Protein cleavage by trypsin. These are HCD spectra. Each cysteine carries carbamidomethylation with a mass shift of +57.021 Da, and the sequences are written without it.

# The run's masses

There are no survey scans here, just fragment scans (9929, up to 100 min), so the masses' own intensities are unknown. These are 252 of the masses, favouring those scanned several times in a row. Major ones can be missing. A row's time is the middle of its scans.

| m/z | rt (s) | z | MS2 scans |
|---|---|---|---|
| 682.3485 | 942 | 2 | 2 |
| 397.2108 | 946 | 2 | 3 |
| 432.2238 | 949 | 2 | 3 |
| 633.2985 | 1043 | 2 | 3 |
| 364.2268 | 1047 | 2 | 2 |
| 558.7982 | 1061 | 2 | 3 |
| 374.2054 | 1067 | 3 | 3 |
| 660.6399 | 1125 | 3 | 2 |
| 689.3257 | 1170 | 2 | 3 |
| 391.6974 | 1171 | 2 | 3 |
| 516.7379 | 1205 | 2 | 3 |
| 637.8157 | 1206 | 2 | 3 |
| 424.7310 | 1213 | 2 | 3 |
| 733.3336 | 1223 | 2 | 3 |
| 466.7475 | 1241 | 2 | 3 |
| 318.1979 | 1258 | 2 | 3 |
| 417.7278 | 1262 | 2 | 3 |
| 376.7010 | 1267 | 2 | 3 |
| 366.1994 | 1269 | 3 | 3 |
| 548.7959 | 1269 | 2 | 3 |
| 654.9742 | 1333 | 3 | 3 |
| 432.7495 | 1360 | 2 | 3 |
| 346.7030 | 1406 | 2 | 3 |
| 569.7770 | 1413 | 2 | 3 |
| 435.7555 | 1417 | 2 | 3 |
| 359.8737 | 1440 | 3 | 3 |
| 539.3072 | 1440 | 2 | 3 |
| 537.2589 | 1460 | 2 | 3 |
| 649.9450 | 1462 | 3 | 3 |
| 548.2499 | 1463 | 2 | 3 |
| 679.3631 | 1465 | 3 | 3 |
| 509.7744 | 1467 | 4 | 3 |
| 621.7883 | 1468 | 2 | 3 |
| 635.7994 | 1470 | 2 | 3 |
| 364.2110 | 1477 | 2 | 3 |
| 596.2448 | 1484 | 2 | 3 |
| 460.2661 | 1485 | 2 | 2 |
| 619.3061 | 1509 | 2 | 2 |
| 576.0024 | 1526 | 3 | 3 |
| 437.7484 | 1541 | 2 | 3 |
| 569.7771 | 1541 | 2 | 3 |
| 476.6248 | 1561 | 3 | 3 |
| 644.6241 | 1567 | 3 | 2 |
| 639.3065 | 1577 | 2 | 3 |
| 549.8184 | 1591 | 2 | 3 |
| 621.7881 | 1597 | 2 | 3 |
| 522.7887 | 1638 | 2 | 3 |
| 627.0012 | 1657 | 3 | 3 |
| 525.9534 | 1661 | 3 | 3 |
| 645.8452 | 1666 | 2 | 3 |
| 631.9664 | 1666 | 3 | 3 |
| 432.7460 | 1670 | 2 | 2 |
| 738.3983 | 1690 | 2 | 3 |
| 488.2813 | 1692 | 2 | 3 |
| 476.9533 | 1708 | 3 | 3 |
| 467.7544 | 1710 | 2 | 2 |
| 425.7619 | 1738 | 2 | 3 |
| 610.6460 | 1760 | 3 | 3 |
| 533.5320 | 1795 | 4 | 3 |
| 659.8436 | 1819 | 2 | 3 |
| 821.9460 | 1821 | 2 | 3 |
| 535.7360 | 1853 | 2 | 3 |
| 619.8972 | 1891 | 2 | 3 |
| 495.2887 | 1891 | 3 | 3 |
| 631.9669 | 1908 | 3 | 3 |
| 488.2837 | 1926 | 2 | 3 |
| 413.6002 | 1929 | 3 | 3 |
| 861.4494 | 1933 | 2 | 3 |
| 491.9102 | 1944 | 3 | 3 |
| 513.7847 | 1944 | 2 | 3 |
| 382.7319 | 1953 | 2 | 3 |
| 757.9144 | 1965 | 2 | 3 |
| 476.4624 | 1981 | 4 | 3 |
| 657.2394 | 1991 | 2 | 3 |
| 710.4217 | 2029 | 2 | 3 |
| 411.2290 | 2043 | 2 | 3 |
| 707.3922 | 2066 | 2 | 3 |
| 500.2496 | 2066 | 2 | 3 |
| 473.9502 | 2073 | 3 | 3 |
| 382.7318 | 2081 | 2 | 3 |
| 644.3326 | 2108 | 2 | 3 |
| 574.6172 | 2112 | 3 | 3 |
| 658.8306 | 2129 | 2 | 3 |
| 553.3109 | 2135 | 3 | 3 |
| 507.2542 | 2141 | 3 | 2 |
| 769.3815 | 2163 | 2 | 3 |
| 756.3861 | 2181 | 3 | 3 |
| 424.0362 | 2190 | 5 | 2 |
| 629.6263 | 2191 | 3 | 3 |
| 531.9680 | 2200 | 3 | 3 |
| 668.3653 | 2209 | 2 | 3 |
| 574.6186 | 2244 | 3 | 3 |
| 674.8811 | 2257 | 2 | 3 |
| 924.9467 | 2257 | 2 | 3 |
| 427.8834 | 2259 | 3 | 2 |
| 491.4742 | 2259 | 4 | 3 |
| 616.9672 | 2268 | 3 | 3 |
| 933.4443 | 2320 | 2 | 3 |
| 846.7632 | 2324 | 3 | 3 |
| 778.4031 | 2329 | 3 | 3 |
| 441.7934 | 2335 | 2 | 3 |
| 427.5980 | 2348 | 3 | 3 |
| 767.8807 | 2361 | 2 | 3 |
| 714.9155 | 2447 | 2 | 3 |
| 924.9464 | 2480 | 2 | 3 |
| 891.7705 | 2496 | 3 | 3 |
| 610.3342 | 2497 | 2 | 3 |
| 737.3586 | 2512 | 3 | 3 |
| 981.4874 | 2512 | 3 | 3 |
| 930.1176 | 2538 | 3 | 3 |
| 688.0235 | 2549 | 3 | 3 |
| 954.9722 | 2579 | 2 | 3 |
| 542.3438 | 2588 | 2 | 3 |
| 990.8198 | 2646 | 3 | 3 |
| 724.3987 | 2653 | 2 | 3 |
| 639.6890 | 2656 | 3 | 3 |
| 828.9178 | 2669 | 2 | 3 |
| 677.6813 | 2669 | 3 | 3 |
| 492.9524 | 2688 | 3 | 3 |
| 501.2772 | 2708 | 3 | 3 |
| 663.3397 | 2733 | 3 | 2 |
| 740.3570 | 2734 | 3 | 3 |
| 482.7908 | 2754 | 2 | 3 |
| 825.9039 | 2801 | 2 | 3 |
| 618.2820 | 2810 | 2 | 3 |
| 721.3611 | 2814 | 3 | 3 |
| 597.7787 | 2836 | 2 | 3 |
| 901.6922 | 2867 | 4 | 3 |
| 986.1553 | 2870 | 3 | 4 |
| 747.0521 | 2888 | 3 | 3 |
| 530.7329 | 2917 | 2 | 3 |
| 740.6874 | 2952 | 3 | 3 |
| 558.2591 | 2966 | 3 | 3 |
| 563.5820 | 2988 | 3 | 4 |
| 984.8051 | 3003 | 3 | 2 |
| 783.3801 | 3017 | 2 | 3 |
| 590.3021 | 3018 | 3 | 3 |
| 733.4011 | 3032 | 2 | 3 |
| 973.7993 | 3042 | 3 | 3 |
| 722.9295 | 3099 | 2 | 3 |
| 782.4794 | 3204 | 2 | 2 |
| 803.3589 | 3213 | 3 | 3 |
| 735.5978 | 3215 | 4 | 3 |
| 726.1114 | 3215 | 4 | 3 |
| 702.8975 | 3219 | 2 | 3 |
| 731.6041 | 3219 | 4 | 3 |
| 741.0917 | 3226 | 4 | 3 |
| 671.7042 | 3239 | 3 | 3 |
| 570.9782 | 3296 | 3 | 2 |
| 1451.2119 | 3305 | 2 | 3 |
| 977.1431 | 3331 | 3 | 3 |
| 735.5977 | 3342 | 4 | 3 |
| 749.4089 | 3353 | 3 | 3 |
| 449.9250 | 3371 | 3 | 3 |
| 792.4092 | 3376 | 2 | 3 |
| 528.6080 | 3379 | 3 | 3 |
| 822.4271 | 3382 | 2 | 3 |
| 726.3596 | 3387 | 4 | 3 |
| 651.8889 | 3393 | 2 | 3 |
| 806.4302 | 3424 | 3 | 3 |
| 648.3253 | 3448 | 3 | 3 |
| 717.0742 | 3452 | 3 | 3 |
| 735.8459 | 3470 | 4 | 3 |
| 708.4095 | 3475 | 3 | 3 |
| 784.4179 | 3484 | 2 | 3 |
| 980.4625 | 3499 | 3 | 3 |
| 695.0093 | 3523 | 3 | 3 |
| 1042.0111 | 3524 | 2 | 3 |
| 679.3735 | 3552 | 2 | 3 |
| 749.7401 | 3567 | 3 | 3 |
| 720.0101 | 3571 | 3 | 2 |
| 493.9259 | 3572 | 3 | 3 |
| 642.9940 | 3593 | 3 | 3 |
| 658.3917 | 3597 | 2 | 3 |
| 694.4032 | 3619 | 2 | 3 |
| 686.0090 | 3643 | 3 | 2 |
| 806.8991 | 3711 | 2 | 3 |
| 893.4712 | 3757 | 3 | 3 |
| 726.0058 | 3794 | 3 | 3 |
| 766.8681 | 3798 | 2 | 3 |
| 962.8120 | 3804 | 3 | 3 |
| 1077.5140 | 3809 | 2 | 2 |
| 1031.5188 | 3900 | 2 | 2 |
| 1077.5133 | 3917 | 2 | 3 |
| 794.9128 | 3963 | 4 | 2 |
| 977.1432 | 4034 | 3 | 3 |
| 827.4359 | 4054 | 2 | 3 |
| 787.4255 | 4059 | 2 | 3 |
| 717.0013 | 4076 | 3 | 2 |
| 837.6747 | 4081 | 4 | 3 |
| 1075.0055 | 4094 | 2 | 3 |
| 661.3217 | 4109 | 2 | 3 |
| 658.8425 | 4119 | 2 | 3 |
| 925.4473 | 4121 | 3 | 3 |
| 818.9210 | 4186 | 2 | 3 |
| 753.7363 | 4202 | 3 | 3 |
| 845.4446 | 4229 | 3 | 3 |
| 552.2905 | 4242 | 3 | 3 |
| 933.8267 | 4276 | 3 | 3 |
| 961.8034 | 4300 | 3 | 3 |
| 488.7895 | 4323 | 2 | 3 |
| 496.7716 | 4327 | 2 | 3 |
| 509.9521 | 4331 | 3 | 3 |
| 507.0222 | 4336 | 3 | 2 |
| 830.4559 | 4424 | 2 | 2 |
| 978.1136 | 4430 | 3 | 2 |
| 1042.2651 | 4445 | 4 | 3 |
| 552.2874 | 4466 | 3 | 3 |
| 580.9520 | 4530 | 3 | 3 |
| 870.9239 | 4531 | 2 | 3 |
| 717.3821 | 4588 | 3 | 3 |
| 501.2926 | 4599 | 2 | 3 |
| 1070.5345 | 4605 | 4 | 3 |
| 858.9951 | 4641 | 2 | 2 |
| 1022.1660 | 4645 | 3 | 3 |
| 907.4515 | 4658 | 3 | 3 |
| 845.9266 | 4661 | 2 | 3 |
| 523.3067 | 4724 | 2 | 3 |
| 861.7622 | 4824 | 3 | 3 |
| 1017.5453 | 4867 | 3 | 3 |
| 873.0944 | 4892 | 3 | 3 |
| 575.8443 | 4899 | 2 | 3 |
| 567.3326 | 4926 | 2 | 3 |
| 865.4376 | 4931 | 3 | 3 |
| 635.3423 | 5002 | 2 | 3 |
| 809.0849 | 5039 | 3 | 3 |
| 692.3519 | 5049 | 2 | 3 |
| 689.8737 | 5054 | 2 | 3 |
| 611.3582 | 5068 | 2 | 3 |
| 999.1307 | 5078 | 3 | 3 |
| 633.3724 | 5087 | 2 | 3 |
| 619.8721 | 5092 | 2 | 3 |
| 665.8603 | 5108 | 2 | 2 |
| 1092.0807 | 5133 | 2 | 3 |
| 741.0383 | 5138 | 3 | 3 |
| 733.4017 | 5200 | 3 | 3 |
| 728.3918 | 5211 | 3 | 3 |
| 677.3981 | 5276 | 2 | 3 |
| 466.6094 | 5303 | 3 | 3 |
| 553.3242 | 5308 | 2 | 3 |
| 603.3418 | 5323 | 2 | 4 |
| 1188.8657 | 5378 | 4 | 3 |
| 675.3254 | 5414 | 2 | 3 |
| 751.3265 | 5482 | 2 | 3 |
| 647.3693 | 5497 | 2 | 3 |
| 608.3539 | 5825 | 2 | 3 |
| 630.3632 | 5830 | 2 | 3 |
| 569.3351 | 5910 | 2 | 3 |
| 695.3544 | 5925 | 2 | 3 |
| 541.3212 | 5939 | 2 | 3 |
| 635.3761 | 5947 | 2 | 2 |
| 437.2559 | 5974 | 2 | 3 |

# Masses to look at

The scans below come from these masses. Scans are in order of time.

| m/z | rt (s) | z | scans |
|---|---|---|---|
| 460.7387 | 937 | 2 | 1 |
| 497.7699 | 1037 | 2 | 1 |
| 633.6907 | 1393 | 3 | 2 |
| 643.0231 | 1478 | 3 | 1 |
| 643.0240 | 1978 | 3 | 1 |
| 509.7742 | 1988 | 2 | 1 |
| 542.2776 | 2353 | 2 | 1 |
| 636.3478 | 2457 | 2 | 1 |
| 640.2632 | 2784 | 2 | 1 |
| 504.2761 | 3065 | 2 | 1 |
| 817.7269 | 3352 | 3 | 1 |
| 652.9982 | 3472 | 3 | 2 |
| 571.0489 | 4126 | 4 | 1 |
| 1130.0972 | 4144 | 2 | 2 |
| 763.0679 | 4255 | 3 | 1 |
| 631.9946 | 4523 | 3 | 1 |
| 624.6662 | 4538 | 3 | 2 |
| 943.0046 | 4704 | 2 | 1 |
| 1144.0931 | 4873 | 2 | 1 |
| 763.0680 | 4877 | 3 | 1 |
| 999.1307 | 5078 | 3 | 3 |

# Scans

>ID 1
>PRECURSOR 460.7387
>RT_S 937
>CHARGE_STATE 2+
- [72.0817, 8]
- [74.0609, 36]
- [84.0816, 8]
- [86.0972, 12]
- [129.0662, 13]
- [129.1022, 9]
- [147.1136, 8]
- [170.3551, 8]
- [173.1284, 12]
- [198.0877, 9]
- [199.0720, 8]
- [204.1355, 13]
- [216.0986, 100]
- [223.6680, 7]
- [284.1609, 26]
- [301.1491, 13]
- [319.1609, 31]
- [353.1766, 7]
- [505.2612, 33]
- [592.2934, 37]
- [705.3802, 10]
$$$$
Interpreted peaks: 216.0986 [b2] | 592.2934 [y6] | 74.0609 [a1] | 505.2612 [y5] | 319.1609 [y3] | 204.1355 [y2] | 301.1491 [y3-H2O] | 86.0972 [imm(L/I)] | 705.3802 [y7] | 129.1022 [y1-H2O] | 198.0877 [b2-H2O] | 147.1136 [y1] | 84.0816 [imm(K-NH3)] | 72.0817 [imm(V)] | 199.0720 [b2-NH3]
Best match: TNISSVS(+27.99)GK (85%)

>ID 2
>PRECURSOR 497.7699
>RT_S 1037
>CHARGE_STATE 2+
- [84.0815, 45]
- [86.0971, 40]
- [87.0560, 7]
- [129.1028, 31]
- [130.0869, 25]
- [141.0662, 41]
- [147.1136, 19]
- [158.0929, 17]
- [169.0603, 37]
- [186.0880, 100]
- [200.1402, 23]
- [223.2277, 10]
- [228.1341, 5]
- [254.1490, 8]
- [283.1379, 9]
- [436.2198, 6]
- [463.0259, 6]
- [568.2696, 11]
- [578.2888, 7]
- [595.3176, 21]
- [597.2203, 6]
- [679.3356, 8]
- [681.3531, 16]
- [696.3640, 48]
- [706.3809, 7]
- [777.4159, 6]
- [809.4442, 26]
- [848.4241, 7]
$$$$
Interpreted peaks: nothing assigned
Best match: unassigned

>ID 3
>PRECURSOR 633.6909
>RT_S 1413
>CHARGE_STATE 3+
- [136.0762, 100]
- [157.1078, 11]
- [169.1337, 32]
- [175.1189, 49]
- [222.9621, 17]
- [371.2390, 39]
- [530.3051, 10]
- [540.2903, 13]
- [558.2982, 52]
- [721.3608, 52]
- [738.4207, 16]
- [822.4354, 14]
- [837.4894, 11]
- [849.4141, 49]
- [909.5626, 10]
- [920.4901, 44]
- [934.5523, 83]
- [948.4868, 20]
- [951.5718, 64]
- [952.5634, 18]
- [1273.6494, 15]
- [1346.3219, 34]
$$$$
Interpreted peaks: 136.0762 [imm(Y)] | 934.5523 [y8-NH3] | 951.5718 [y8] | 721.3608 [b7] | 558.2982 [b6] | 175.1189 [y1] | 849.4141 [b8] | 920.4901 [a9] | 371.2390 [y3] | 948.4868 [b9] | 738.4207 [y6-NH3] | 1273.6494 [b12] | 540.2903 [b6-H2O] | 157.1078 [y1-H2O] | 837.4894 [y7-NH3] | 530.3051 [a6]
Best match: RVGGSTYQVPVEVRPVR (99%)

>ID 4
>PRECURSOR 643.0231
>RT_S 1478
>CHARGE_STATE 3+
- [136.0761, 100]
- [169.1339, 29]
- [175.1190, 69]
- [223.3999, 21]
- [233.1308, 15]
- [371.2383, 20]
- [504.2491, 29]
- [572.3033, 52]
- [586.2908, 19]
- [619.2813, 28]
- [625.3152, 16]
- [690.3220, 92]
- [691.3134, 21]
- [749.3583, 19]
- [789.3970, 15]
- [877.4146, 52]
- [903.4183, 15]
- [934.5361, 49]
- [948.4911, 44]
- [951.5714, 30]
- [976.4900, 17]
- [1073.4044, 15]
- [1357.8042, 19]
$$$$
Interpreted peaks: 136.0761 [imm(Y)] | 175.1190 [y1] | 877.4146 [b8] | 934.5361 [y8-NH3] | 948.4911 [a9] | 951.5714 [y8] | 371.2383 [y3] | 749.3583 [b7] | 586.2908 [b6] | 976.4900 [b9]
Best match: (+27.99)-RVGGSTYQVPVEVRPVR (25%) / RVGGS(+27.99)TYQVPVEVRPVR (5%) / RVGGST(+27.99)YQVPVEVRPVR (5%)

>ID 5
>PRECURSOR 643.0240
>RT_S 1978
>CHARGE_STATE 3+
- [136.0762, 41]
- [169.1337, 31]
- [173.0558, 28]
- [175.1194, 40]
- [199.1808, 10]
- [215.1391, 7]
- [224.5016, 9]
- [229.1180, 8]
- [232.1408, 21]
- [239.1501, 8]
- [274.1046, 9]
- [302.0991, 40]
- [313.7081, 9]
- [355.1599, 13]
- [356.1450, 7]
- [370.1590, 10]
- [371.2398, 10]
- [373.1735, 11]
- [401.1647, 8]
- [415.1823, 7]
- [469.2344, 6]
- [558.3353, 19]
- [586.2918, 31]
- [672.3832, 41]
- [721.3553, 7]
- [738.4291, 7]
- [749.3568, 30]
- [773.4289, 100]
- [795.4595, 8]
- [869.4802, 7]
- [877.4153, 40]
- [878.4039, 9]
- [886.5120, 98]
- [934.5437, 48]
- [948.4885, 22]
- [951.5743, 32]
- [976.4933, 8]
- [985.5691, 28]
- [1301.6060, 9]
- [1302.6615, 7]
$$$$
Interpreted peaks: 934.5437 [y8-NH3] | 136.0762 [imm(Y)] | 877.4153 [b8] | 175.1194 [y1] | 951.5743 [y8] | 586.2918 [b6] | 749.3568 [b7] | 371.2398 [y3] | 313.7081 [y5^2+] | 738.4291 [y6-NH3]
Best match: (+27.99)-RVGGSTYQVPVEVRPVR (15%) / RVGGS(+27.99)TYQVPVEVRPVR (10%) / RVGGST(+27.99)YQVPVEVRPVR (10%)

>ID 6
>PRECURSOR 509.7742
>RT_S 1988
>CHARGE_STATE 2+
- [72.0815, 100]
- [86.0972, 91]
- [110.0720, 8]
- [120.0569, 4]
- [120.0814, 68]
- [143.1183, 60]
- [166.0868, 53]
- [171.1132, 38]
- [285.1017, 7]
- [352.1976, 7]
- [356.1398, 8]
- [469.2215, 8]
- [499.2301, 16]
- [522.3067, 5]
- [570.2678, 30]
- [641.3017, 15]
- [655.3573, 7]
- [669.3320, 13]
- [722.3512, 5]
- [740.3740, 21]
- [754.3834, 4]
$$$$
Interpreted peaks: 72.0815 [imm(V)] | 86.0972 [imm(L/I)] | 120.0814 [imm(F)] | 143.1183 [a2] | 166.0868 [y1] | 171.1132 [b2] | 740.3740 [b7] | 669.3320 [b6] | 356.1398 [int. HM(+15.99)A] | 110.0720 [imm(H)] | 469.2215 [int. IHM(+15.99)A] | 285.1017 [int. HM(+15.99)] | 352.1976 [int. TIH] | 522.3067 [b5] | 722.3512 [b7-H2O]
Best match: VATIHM(+15.99)AIF (99%)

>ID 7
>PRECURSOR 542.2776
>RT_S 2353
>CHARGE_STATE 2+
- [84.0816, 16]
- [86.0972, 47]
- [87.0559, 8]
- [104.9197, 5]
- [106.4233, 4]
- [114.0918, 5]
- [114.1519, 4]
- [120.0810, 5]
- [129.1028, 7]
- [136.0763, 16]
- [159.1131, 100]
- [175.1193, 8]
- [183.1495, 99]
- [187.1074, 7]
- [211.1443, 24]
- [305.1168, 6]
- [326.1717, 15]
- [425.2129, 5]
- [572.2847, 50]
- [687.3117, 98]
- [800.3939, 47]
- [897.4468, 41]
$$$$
Interpreted peaks: 159.1131 [a2] | 183.1495 [int. PI-CO] | 687.3117 [y5] | 572.2847 [y4] | 86.0972 [imm(L/I)] | 800.3939 [y6] | 897.4468 [y7] | 211.1443 [int. PI] | 136.0763 [imm(Y)] | 326.1717 [int. PID] | 175.1193 [y1] | 187.1074 [b2] | 425.2129 [y3] | 120.0810 [imm(F)]
Best match: SVPIDFSYR (99%)

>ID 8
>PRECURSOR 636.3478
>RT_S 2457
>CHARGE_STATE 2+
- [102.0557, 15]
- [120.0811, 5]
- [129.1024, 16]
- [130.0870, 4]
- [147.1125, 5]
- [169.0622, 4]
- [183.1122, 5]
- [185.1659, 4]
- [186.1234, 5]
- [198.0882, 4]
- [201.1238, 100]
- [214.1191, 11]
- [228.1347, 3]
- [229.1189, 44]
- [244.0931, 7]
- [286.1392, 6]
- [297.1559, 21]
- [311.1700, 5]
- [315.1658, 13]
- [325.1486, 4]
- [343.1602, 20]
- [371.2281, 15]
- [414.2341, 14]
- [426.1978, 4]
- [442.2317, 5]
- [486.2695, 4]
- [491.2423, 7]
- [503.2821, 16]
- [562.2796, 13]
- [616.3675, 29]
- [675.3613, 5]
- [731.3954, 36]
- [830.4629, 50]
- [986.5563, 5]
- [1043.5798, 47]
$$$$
Interpreted peaks: 201.1238 [a2] | 830.4629 [y7] | 1043.5798 [y10] | 229.1189 [b2] | 731.3954 [y6] | 616.3675 [y5] | 343.1602 [b4] | 503.2821 [y4] | 129.1024 [y1-H2O] | 371.2281 [y3-H2O] | 102.0557 [imm(E)] | 414.2341 [a5] | 315.1658 [a4] | 214.1191 [int. GGV] | 244.0931 [int. NT(+27.99)] | 286.1392 [b3] | 986.5563 [y9] | 147.1125 [y1] | 442.2317 [b5] | 325.1486 [b4-H2O] | 130.0870 [y1-NH3] | 228.1347 [int. LN]
Best match: VEGGVVDLNT(+27.99)LK (85%)

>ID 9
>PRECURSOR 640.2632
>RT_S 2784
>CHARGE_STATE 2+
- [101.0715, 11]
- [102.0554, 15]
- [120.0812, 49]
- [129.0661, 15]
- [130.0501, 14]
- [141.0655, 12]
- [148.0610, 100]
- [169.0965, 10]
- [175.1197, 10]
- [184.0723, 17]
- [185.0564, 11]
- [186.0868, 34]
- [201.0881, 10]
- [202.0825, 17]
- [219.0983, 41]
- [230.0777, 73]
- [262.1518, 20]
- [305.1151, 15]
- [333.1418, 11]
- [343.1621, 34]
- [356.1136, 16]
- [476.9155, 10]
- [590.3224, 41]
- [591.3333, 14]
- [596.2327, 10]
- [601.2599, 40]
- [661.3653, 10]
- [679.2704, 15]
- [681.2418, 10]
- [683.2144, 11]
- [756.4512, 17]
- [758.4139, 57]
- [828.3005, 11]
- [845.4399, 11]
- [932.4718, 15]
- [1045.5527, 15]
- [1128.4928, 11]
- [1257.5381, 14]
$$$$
Interpreted peaks: nothing assigned
Best match: no confident match

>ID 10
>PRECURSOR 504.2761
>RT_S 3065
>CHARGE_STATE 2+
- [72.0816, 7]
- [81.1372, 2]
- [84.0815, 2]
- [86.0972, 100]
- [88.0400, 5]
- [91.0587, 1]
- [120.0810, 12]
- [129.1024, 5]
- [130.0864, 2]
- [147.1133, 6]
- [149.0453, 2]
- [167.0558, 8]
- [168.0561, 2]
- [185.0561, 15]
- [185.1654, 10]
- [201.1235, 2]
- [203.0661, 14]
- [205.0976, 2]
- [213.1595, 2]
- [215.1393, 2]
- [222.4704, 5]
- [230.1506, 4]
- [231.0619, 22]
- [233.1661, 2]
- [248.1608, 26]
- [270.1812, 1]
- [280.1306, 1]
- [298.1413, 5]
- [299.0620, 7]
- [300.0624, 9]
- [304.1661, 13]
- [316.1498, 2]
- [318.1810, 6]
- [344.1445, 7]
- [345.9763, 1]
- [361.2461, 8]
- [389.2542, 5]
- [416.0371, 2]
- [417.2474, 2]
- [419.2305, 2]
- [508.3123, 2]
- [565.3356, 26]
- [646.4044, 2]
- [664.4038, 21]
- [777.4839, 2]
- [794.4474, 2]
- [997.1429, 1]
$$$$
Interpreted peaks: 86.0972 [imm(L/I)] | 248.1608 [y2] | 565.3356 [y5] | 231.0619 [b2] | 664.4038 [y6] | 203.0661 [a2] | 304.1661 [int. VGF] | 120.0810 [imm(F)] | 185.1654 [int. IV-CO] | 361.2461 [y3] | 72.0816 [imm(V)] | 344.1445 [b3] | 318.1810 [int. GFI] | 147.1133 [y1] | 129.1024 [y1-H2O] | 389.2542 [y7^2+] | 88.0400 [a1] | 230.1506 [y2-H2O] | 215.1393 [int. IT] | 84.0815 [imm(K-NH3)] | 316.1498 [a3] | 213.1595 [int. IV] | 130.0864 [y1-NH3] | 419.2305 [int. GFIT] | 205.0976 [int. GF] | 777.4839 [y7] | 508.3123 [y4] | 417.2474 [int. IVGF] | 270.1812 [int. IVG]
Best match: DDIVGFITK (99%)

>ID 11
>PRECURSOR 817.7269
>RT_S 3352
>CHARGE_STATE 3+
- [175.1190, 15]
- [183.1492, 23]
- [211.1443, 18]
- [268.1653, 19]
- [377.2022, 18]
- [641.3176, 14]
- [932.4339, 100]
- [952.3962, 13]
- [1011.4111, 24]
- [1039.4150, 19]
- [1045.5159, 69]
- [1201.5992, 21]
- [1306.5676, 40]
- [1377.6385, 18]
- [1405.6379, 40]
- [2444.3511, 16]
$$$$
Interpreted peaks: nothing assigned
Best match: unassigned

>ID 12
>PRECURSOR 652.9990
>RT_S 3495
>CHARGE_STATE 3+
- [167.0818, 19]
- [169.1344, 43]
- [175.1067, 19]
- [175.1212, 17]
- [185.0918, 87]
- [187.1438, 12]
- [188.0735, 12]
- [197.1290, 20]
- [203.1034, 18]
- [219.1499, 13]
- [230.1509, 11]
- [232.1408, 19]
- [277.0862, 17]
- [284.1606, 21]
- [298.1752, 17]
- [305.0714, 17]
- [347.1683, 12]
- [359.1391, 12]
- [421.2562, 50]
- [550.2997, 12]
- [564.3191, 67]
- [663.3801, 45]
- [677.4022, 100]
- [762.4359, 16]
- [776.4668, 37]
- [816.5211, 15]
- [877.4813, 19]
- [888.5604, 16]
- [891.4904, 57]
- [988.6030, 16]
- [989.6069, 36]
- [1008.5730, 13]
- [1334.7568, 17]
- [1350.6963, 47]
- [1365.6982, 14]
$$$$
Interpreted peaks: 677.4022 [y5] | 185.0918 [int. PS] | 564.3191 [y4] | 891.4904 [y7] | 421.2562 [y3] | 1350.6963 [y11] | 776.4668 [y6] | 167.0818 [int. PS-H2O] | 175.1067 [int. TT-CO] | 203.1034 [int. TT] | 277.0862 [b2] | 175.1212 [y1] | 230.1509 [int. TK]
Best match: M(+15.99)ETTKPSFQDVLE(+14.02)FVR (85%)

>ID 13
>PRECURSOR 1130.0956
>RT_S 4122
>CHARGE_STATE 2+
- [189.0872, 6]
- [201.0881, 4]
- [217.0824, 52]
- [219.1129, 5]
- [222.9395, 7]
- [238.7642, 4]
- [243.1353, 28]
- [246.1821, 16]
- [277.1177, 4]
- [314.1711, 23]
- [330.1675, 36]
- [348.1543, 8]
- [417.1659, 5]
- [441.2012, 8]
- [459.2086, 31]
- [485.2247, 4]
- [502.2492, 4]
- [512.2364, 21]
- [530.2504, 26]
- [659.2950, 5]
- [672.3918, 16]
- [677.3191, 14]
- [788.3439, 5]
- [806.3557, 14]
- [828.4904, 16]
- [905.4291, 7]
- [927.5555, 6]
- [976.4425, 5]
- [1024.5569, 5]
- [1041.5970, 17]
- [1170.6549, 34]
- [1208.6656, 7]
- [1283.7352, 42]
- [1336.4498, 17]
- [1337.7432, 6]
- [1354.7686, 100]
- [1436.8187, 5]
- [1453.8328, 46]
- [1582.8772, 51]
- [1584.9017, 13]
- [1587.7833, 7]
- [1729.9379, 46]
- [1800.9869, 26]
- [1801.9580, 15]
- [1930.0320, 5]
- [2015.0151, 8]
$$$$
Interpreted peaks: 1354.7686 [y12] | 217.0824 [b2] | 1582.8772 [y14] | 1453.8328 [y13] | 1729.9379 [y15] | 1283.7352 [y11] | 330.1675 [b3] | 1170.6549 [y10] | 459.2086 [b4] | 243.1353 [int. EL] | 530.2504 [b5] | 1800.9869 [y16] | 314.1711 [int. LEA] | 512.2364 [b5-H2O] | 1041.5970 [y9] | 246.1821 [y2] | 828.4904 [y7] | 672.3918 [y6] | 677.3191 [b6] | 806.3557 [b7] | 441.2012 [b4-H2O] | 348.1543 [int. EAF] | 905.4291 [b8] | 1587.7833 [b14] | 927.5555 [y8] | 1337.7432 [y12-NH3] | 189.0872 [a2] | 788.3439 [b7-H2O] | 1930.0320 [y17] | 659.2950 [b6-H2O] | 1436.8187 [y13-NH3] | 219.1129 [int. AF] | 502.2492 [a5] | 201.0881 [int. EA] | 277.1177 [int. FE]
Best match: SELEAFEVALENVRPTVEVK (99%)

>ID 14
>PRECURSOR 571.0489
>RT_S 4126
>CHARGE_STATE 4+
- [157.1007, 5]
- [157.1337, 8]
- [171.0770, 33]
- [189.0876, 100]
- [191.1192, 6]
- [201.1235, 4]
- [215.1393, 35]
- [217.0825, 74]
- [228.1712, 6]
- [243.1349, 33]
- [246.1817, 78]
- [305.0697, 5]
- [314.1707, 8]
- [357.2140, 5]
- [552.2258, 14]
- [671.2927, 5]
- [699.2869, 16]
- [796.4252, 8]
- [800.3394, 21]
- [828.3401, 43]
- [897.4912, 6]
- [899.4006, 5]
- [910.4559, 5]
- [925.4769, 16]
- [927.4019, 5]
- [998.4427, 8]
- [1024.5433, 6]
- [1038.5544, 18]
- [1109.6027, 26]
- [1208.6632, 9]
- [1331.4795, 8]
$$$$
Interpreted peaks: 189.0876 [a2] | 246.1817 [y2] | 217.0825 [b2] | 828.3401 [b7] | 215.1393 [int. EL-CO] | 243.1349 [int. EL] | 800.3394 [a7] | 699.2869 [b6] | 552.2258 [b5] | 998.4427 [b9] | 314.1707 [int. ALE] | 228.1712 [y2-H2O] | 1024.5433 [y18-NH3^2+] | 927.4019 [b8] | 357.2140 [y3-H2O] | 201.1235 [int. TV]
Best match: SELEAFEVALENVRPTVEVK and a sodium ion in place of a proton (+21.982 Da), position not fixed by the fragments (40%)

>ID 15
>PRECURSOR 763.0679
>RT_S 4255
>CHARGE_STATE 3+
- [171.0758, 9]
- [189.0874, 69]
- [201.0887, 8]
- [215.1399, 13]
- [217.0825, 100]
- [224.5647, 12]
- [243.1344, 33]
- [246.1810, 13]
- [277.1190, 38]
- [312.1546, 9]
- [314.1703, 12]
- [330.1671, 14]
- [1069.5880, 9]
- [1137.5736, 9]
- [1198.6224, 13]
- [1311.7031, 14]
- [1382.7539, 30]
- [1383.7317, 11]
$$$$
Interpreted peaks: 217.0825 [b2] | 189.0874 [a2] | 277.1190 [int. FE] | 243.1344 [int. EL] | 1382.7539 [y12] | 1311.7031 [y11] | 330.1671 [b3] | 1198.6224 [y10] | 246.1810 [y2] | 314.1703 [int. LEA] | 312.1546 [b3-H2O] | 1069.5880 [y9]
Best match: SELEAFEVALENVRPT(+27.99)VEVK (35%)

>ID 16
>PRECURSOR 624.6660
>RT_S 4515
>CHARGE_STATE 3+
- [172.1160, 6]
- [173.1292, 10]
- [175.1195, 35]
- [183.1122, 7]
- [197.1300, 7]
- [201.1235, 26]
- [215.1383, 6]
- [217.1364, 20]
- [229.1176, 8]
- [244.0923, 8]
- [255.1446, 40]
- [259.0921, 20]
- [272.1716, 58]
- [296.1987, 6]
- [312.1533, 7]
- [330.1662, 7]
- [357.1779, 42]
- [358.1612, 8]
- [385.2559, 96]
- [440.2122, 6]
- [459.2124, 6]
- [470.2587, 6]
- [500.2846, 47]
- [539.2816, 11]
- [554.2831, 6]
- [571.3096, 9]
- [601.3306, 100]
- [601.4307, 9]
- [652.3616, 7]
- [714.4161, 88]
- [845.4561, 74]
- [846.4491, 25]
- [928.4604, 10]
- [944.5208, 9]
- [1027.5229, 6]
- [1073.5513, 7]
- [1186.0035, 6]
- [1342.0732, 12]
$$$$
Interpreted peaks: 601.3306 [y5] | 385.2559 [y3] | 714.4161 [y6] | 845.4561 [y7] | 272.1716 [y2] | 500.2846 [y4] | 357.1779 [b3] | 255.1446 [y2-NH3] | 175.1195 [y1] | 201.1235 [a2] | 259.0921 [int. EE] | 928.4604 [b8] | 571.3096 [b5] | 944.5208 [y8] | 358.1612 [int. VEE] | 229.1176 [b2] | 244.0923 [int. DQ] | 330.1662 [int. TVE] | 197.1300 [int. IT-H2O] | 652.3616 [b6-H2O] | 1073.5513 [y9] | 312.1533 [int. TVE-H2O] | 215.1383 [int. IT] | 1027.5229 [b9] | 554.2831 [b5-NH3] | 470.2587 [b4]
Best match: LDQITVEEVMLTDIPR (99%)

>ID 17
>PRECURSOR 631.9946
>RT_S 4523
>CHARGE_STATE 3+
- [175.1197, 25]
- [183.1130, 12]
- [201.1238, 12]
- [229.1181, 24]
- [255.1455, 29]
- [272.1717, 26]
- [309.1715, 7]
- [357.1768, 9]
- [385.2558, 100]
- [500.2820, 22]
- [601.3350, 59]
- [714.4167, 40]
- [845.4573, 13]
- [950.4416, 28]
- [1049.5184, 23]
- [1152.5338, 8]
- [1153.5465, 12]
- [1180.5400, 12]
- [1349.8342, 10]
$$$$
Compared with scan 16, the neutral mass is about 21.99 Da heavier. The peaks in common include that scan's b3, y1, y2, y3, y4, y5, y6 and y7. Shifted by that mass: that scan's b8 to 950.4416, b9 to 1049.5184.
Interpreted peaks: 385.2558 [y3] | 601.3350 [y5] | 714.4167 [y6] | 255.1455 [y2-NH3] | 950.4416 [b8] | 272.1717 [y2] | 175.1197 [y1] | 229.1181 [b2] | 1049.5184 [b9] | 500.2820 [y4] | 845.4573 [y7] | 1180.5400 [b10] | 201.1238 [a2] | 357.1768 [b3]
Best match: LDQITVEEVMLTDIPR and a sodium ion in place of a proton (+21.982 Da), position not fixed by the fragments (90%)

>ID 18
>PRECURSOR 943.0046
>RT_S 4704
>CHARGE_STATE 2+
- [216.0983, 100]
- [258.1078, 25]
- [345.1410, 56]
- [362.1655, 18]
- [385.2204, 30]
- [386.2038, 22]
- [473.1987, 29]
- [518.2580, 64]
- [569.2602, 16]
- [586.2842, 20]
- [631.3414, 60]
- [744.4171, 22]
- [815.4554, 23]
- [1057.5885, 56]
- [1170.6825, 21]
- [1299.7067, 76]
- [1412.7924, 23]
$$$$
Interpreted peaks: 216.0983 [b2] | 1299.7067 [y11] | 518.2580 [y4] | 631.3414 [y5] | 345.1410 [b3] | 1057.5885 [y9] | 385.2204 [y3-H2O] | 473.1987 [b4] | 258.1078 [int. EQ] | 1412.7924 [y12] | 815.4554 [y7] | 744.4171 [y6] | 386.2038 [y3-NH3] | 1170.6825 [y10] | 586.2842 [b5] | 569.2602 [b5-NH3]
Best match: TNEQIELLEALLDQQK (99%)

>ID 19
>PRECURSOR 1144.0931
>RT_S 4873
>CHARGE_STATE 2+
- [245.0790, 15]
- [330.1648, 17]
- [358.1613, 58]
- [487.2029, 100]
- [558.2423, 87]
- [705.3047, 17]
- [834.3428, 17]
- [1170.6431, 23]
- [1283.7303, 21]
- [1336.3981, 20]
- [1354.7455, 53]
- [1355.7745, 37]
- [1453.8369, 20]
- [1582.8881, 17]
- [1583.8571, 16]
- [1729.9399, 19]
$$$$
Interpreted peaks: 487.2029 [b4] | 558.2423 [b5] | 358.1613 [b3] | 1354.7455 [y12] | 1170.6431 [y10] | 1283.7303 [y11] | 1453.8369 [y13] | 1729.9399 [y15] | 330.1648 [a3] | 834.3428 [b7] | 705.3047 [b6] | 1582.8881 [y14] | 245.0790 [b2]
Best match: (+27.99)-SELEAFEVALENVRPTVEVK (40%)

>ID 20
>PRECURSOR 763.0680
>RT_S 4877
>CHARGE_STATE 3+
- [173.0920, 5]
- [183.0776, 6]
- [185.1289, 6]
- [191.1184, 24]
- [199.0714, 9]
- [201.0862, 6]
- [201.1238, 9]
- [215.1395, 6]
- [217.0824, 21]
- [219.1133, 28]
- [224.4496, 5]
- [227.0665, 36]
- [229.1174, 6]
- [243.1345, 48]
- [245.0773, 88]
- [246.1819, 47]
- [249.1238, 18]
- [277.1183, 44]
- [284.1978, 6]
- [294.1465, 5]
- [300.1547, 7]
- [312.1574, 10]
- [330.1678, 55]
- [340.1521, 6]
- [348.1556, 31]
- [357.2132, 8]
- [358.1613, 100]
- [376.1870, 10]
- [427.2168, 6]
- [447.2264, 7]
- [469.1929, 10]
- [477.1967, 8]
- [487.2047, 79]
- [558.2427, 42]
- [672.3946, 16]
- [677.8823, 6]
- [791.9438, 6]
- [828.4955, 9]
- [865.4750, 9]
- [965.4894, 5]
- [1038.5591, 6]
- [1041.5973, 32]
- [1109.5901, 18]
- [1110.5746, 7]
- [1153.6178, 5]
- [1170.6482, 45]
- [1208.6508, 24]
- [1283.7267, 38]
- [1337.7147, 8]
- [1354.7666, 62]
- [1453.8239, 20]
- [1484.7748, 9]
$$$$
Compared with scan 13, the neutral mass is about 28.01 Da heavier. Shared peaks include scan 13's y2, y6, y7, y9, y10, y11, y12 and y13. Shifted by that mass: scan 13's b4 to 487.2047, b5 to 558.2427.
Interpreted peaks: 358.1613 [b3] | 245.0773 [b2] | 487.2047 [b4] | 1354.7666 [y12] | 330.1678 [a3] | 243.1345 [int. EL] | 246.1819 [y2] | 1170.6482 [y10] | 277.1183 [int. FE] | 558.2427 [b5] | 1283.7267 [y11] | 227.0665 [b2-H2O] | 1041.5973 [y9] | 348.1556 [int. EAF] | 219.1133 [int. AF] | 191.1184 [int. AF-CO] | 217.0824 [a2] | 1453.8239 [y13] | 249.1238 [int. FE-CO] | 672.3946 [y6] | 469.1929 [b4-H2O] | 376.1870 [int. FEV] | 828.4955 [y7] | 865.4750 [y15^2+] | 201.1238 [int. TV] | 477.1967 [int. EAFE] | 357.2132 [y3-H2O] | 300.1547 [int. EVA] | 447.2264 [int. AFEV] | 340.1521 [b3-H2O] | 229.1174 [int. EV] | 427.2168 [int. PTVE] | 215.1395 [int. EL-CO] | 201.0862 [int. EA] | 185.1289 [int. AL] | 677.8823 [y12^2+] | 183.0776 [int. EA-H2O] | 284.1978 [int. VAL] | 791.9438 [y14^2+] | 1153.6178 [y10-NH3] | 173.0920 [int. EA-CO]
Best match: (+27.99)-SELEAFEVALENVRPTVEVK (85%)

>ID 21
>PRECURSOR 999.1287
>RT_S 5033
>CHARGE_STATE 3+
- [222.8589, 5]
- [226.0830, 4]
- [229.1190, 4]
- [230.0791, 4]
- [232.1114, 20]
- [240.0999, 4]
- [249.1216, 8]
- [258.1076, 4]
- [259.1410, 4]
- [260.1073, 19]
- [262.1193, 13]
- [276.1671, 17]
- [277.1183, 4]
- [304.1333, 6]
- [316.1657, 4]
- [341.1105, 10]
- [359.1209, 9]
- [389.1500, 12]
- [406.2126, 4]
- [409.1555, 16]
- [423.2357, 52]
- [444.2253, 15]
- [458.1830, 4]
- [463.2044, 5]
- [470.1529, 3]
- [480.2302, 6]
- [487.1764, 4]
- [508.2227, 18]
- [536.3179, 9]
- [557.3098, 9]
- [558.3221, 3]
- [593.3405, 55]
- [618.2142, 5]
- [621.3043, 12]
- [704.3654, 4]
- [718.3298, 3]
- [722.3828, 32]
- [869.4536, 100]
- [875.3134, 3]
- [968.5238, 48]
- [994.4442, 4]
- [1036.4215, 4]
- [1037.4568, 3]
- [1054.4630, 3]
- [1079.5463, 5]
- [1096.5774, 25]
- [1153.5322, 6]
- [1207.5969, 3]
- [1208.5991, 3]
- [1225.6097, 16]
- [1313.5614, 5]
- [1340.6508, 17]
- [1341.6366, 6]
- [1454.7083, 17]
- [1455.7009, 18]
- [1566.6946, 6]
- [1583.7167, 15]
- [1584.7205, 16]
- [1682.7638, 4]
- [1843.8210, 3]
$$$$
Interpreted peaks: 869.4536 [y7] | 593.3405 [y5] | 423.2357 [y3] | 968.5238 [y8] | 722.3828 [y6] | 1096.5774 [y9] | 232.1114 [int. VC-CO] | 260.1073 [int. VC] | 508.2227 [b5] | 1455.7009 [y12 isotope] | 276.1671 [y2] | 1454.7083 [y12] | 1340.6508 [y11] | 1584.7205 [y13 isotope] | 1225.6097 [y10] | 409.1555 [b4] | 1583.7167 [y13] | 444.2253 [b5-CH4SO] | 262.1193 [b3] | 389.1500 [int. CVE] | 621.3043 [b6] | 341.1105 [int. END-H2O] | 557.3098 [b6-CH4SO] | 359.1209 [int. END] | 536.3179 [y4] | 249.1216 [int. FT] | 1153.5322 [b11] | 480.2302 [a5] | 1566.6946 [y13-NH3] | 304.1333 [int. GM(+15.99)V] | 1079.5463 [y9-NH3] | 1313.5614 [b12] | 230.0791 [int. NN(+0.98)] | 406.2126 [y3-NH3] | 229.1190 [int. VE] | 277.1183 [int. FE] | 240.0999 [int. EQ-H2O] | 259.1410 [y2-NH3] | 487.1764 [int. NDEQ] | 704.3654 [y6-H2O] | 258.1076 [int. EQ] | 1208.5991 [y10-NH3] | 1207.5969 [y10-H2O] | 1054.4630 [b10] | 718.3298 [b7-NH3]
Best match: GFGM(+15.99)VINN(+0.98)GFVCVENDEQVFEGIFTR (85%) / GFGM(+15.99)VIN(+0.98)NGFVCVENDEQVFEGIFTR (15%)

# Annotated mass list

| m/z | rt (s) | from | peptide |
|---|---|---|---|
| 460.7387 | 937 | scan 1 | TNISSVS(+27.99)GK |
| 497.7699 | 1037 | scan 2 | not assigned |
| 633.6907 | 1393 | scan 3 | RVGGSTYQVPVEVRPVR |
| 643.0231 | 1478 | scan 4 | (+27.99)-RVGGSTYQVPVEVRPVR (only a guess) |
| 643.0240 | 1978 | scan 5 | (+27.99)-RVGGSTYQVPVEVRPVR (only a guess) |
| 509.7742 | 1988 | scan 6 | VATIHM(+15.99)AIF |
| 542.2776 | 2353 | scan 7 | SVPIDFSYR |
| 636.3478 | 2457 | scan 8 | VEGGVVDLNT(+27.99)LK |
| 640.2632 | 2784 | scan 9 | not assigned |
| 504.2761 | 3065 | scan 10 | DDIVGFITK |
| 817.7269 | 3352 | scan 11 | not assigned |
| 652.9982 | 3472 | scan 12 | M(+15.99)ETTKPSFQDVLE(+14.02)FVR |
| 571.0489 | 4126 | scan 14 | SELEAFEVALENVRPTVEVK with a sodium ion in place of a proton (+21.982 Da) (unlocalised) (only a guess) |
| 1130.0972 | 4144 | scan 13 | SELEAFEVALENVRPTVEVK |
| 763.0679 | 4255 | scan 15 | SELEAFEVALENVRPT(+27.99)VEVK (only a guess) |
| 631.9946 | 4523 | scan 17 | LDQITVEEVMLTDIPR with a sodium ion in place of a proton (+21.982 Da) (unlocalised) |
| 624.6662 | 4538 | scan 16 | LDQITVEEVMLTDIPR |
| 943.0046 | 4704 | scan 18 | TNEQIELLEALLDQQK |
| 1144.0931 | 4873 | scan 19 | (+27.99)-SELEAFEVALENVRPTVEVK (only a guess) |
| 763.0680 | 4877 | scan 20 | (+27.99)-SELEAFEVALENVRPTVEVK |
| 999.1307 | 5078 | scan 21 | GFGM(+15.99)VINN(+0.98)GFVCVENDEQVFEGIFTR (site uncertain) |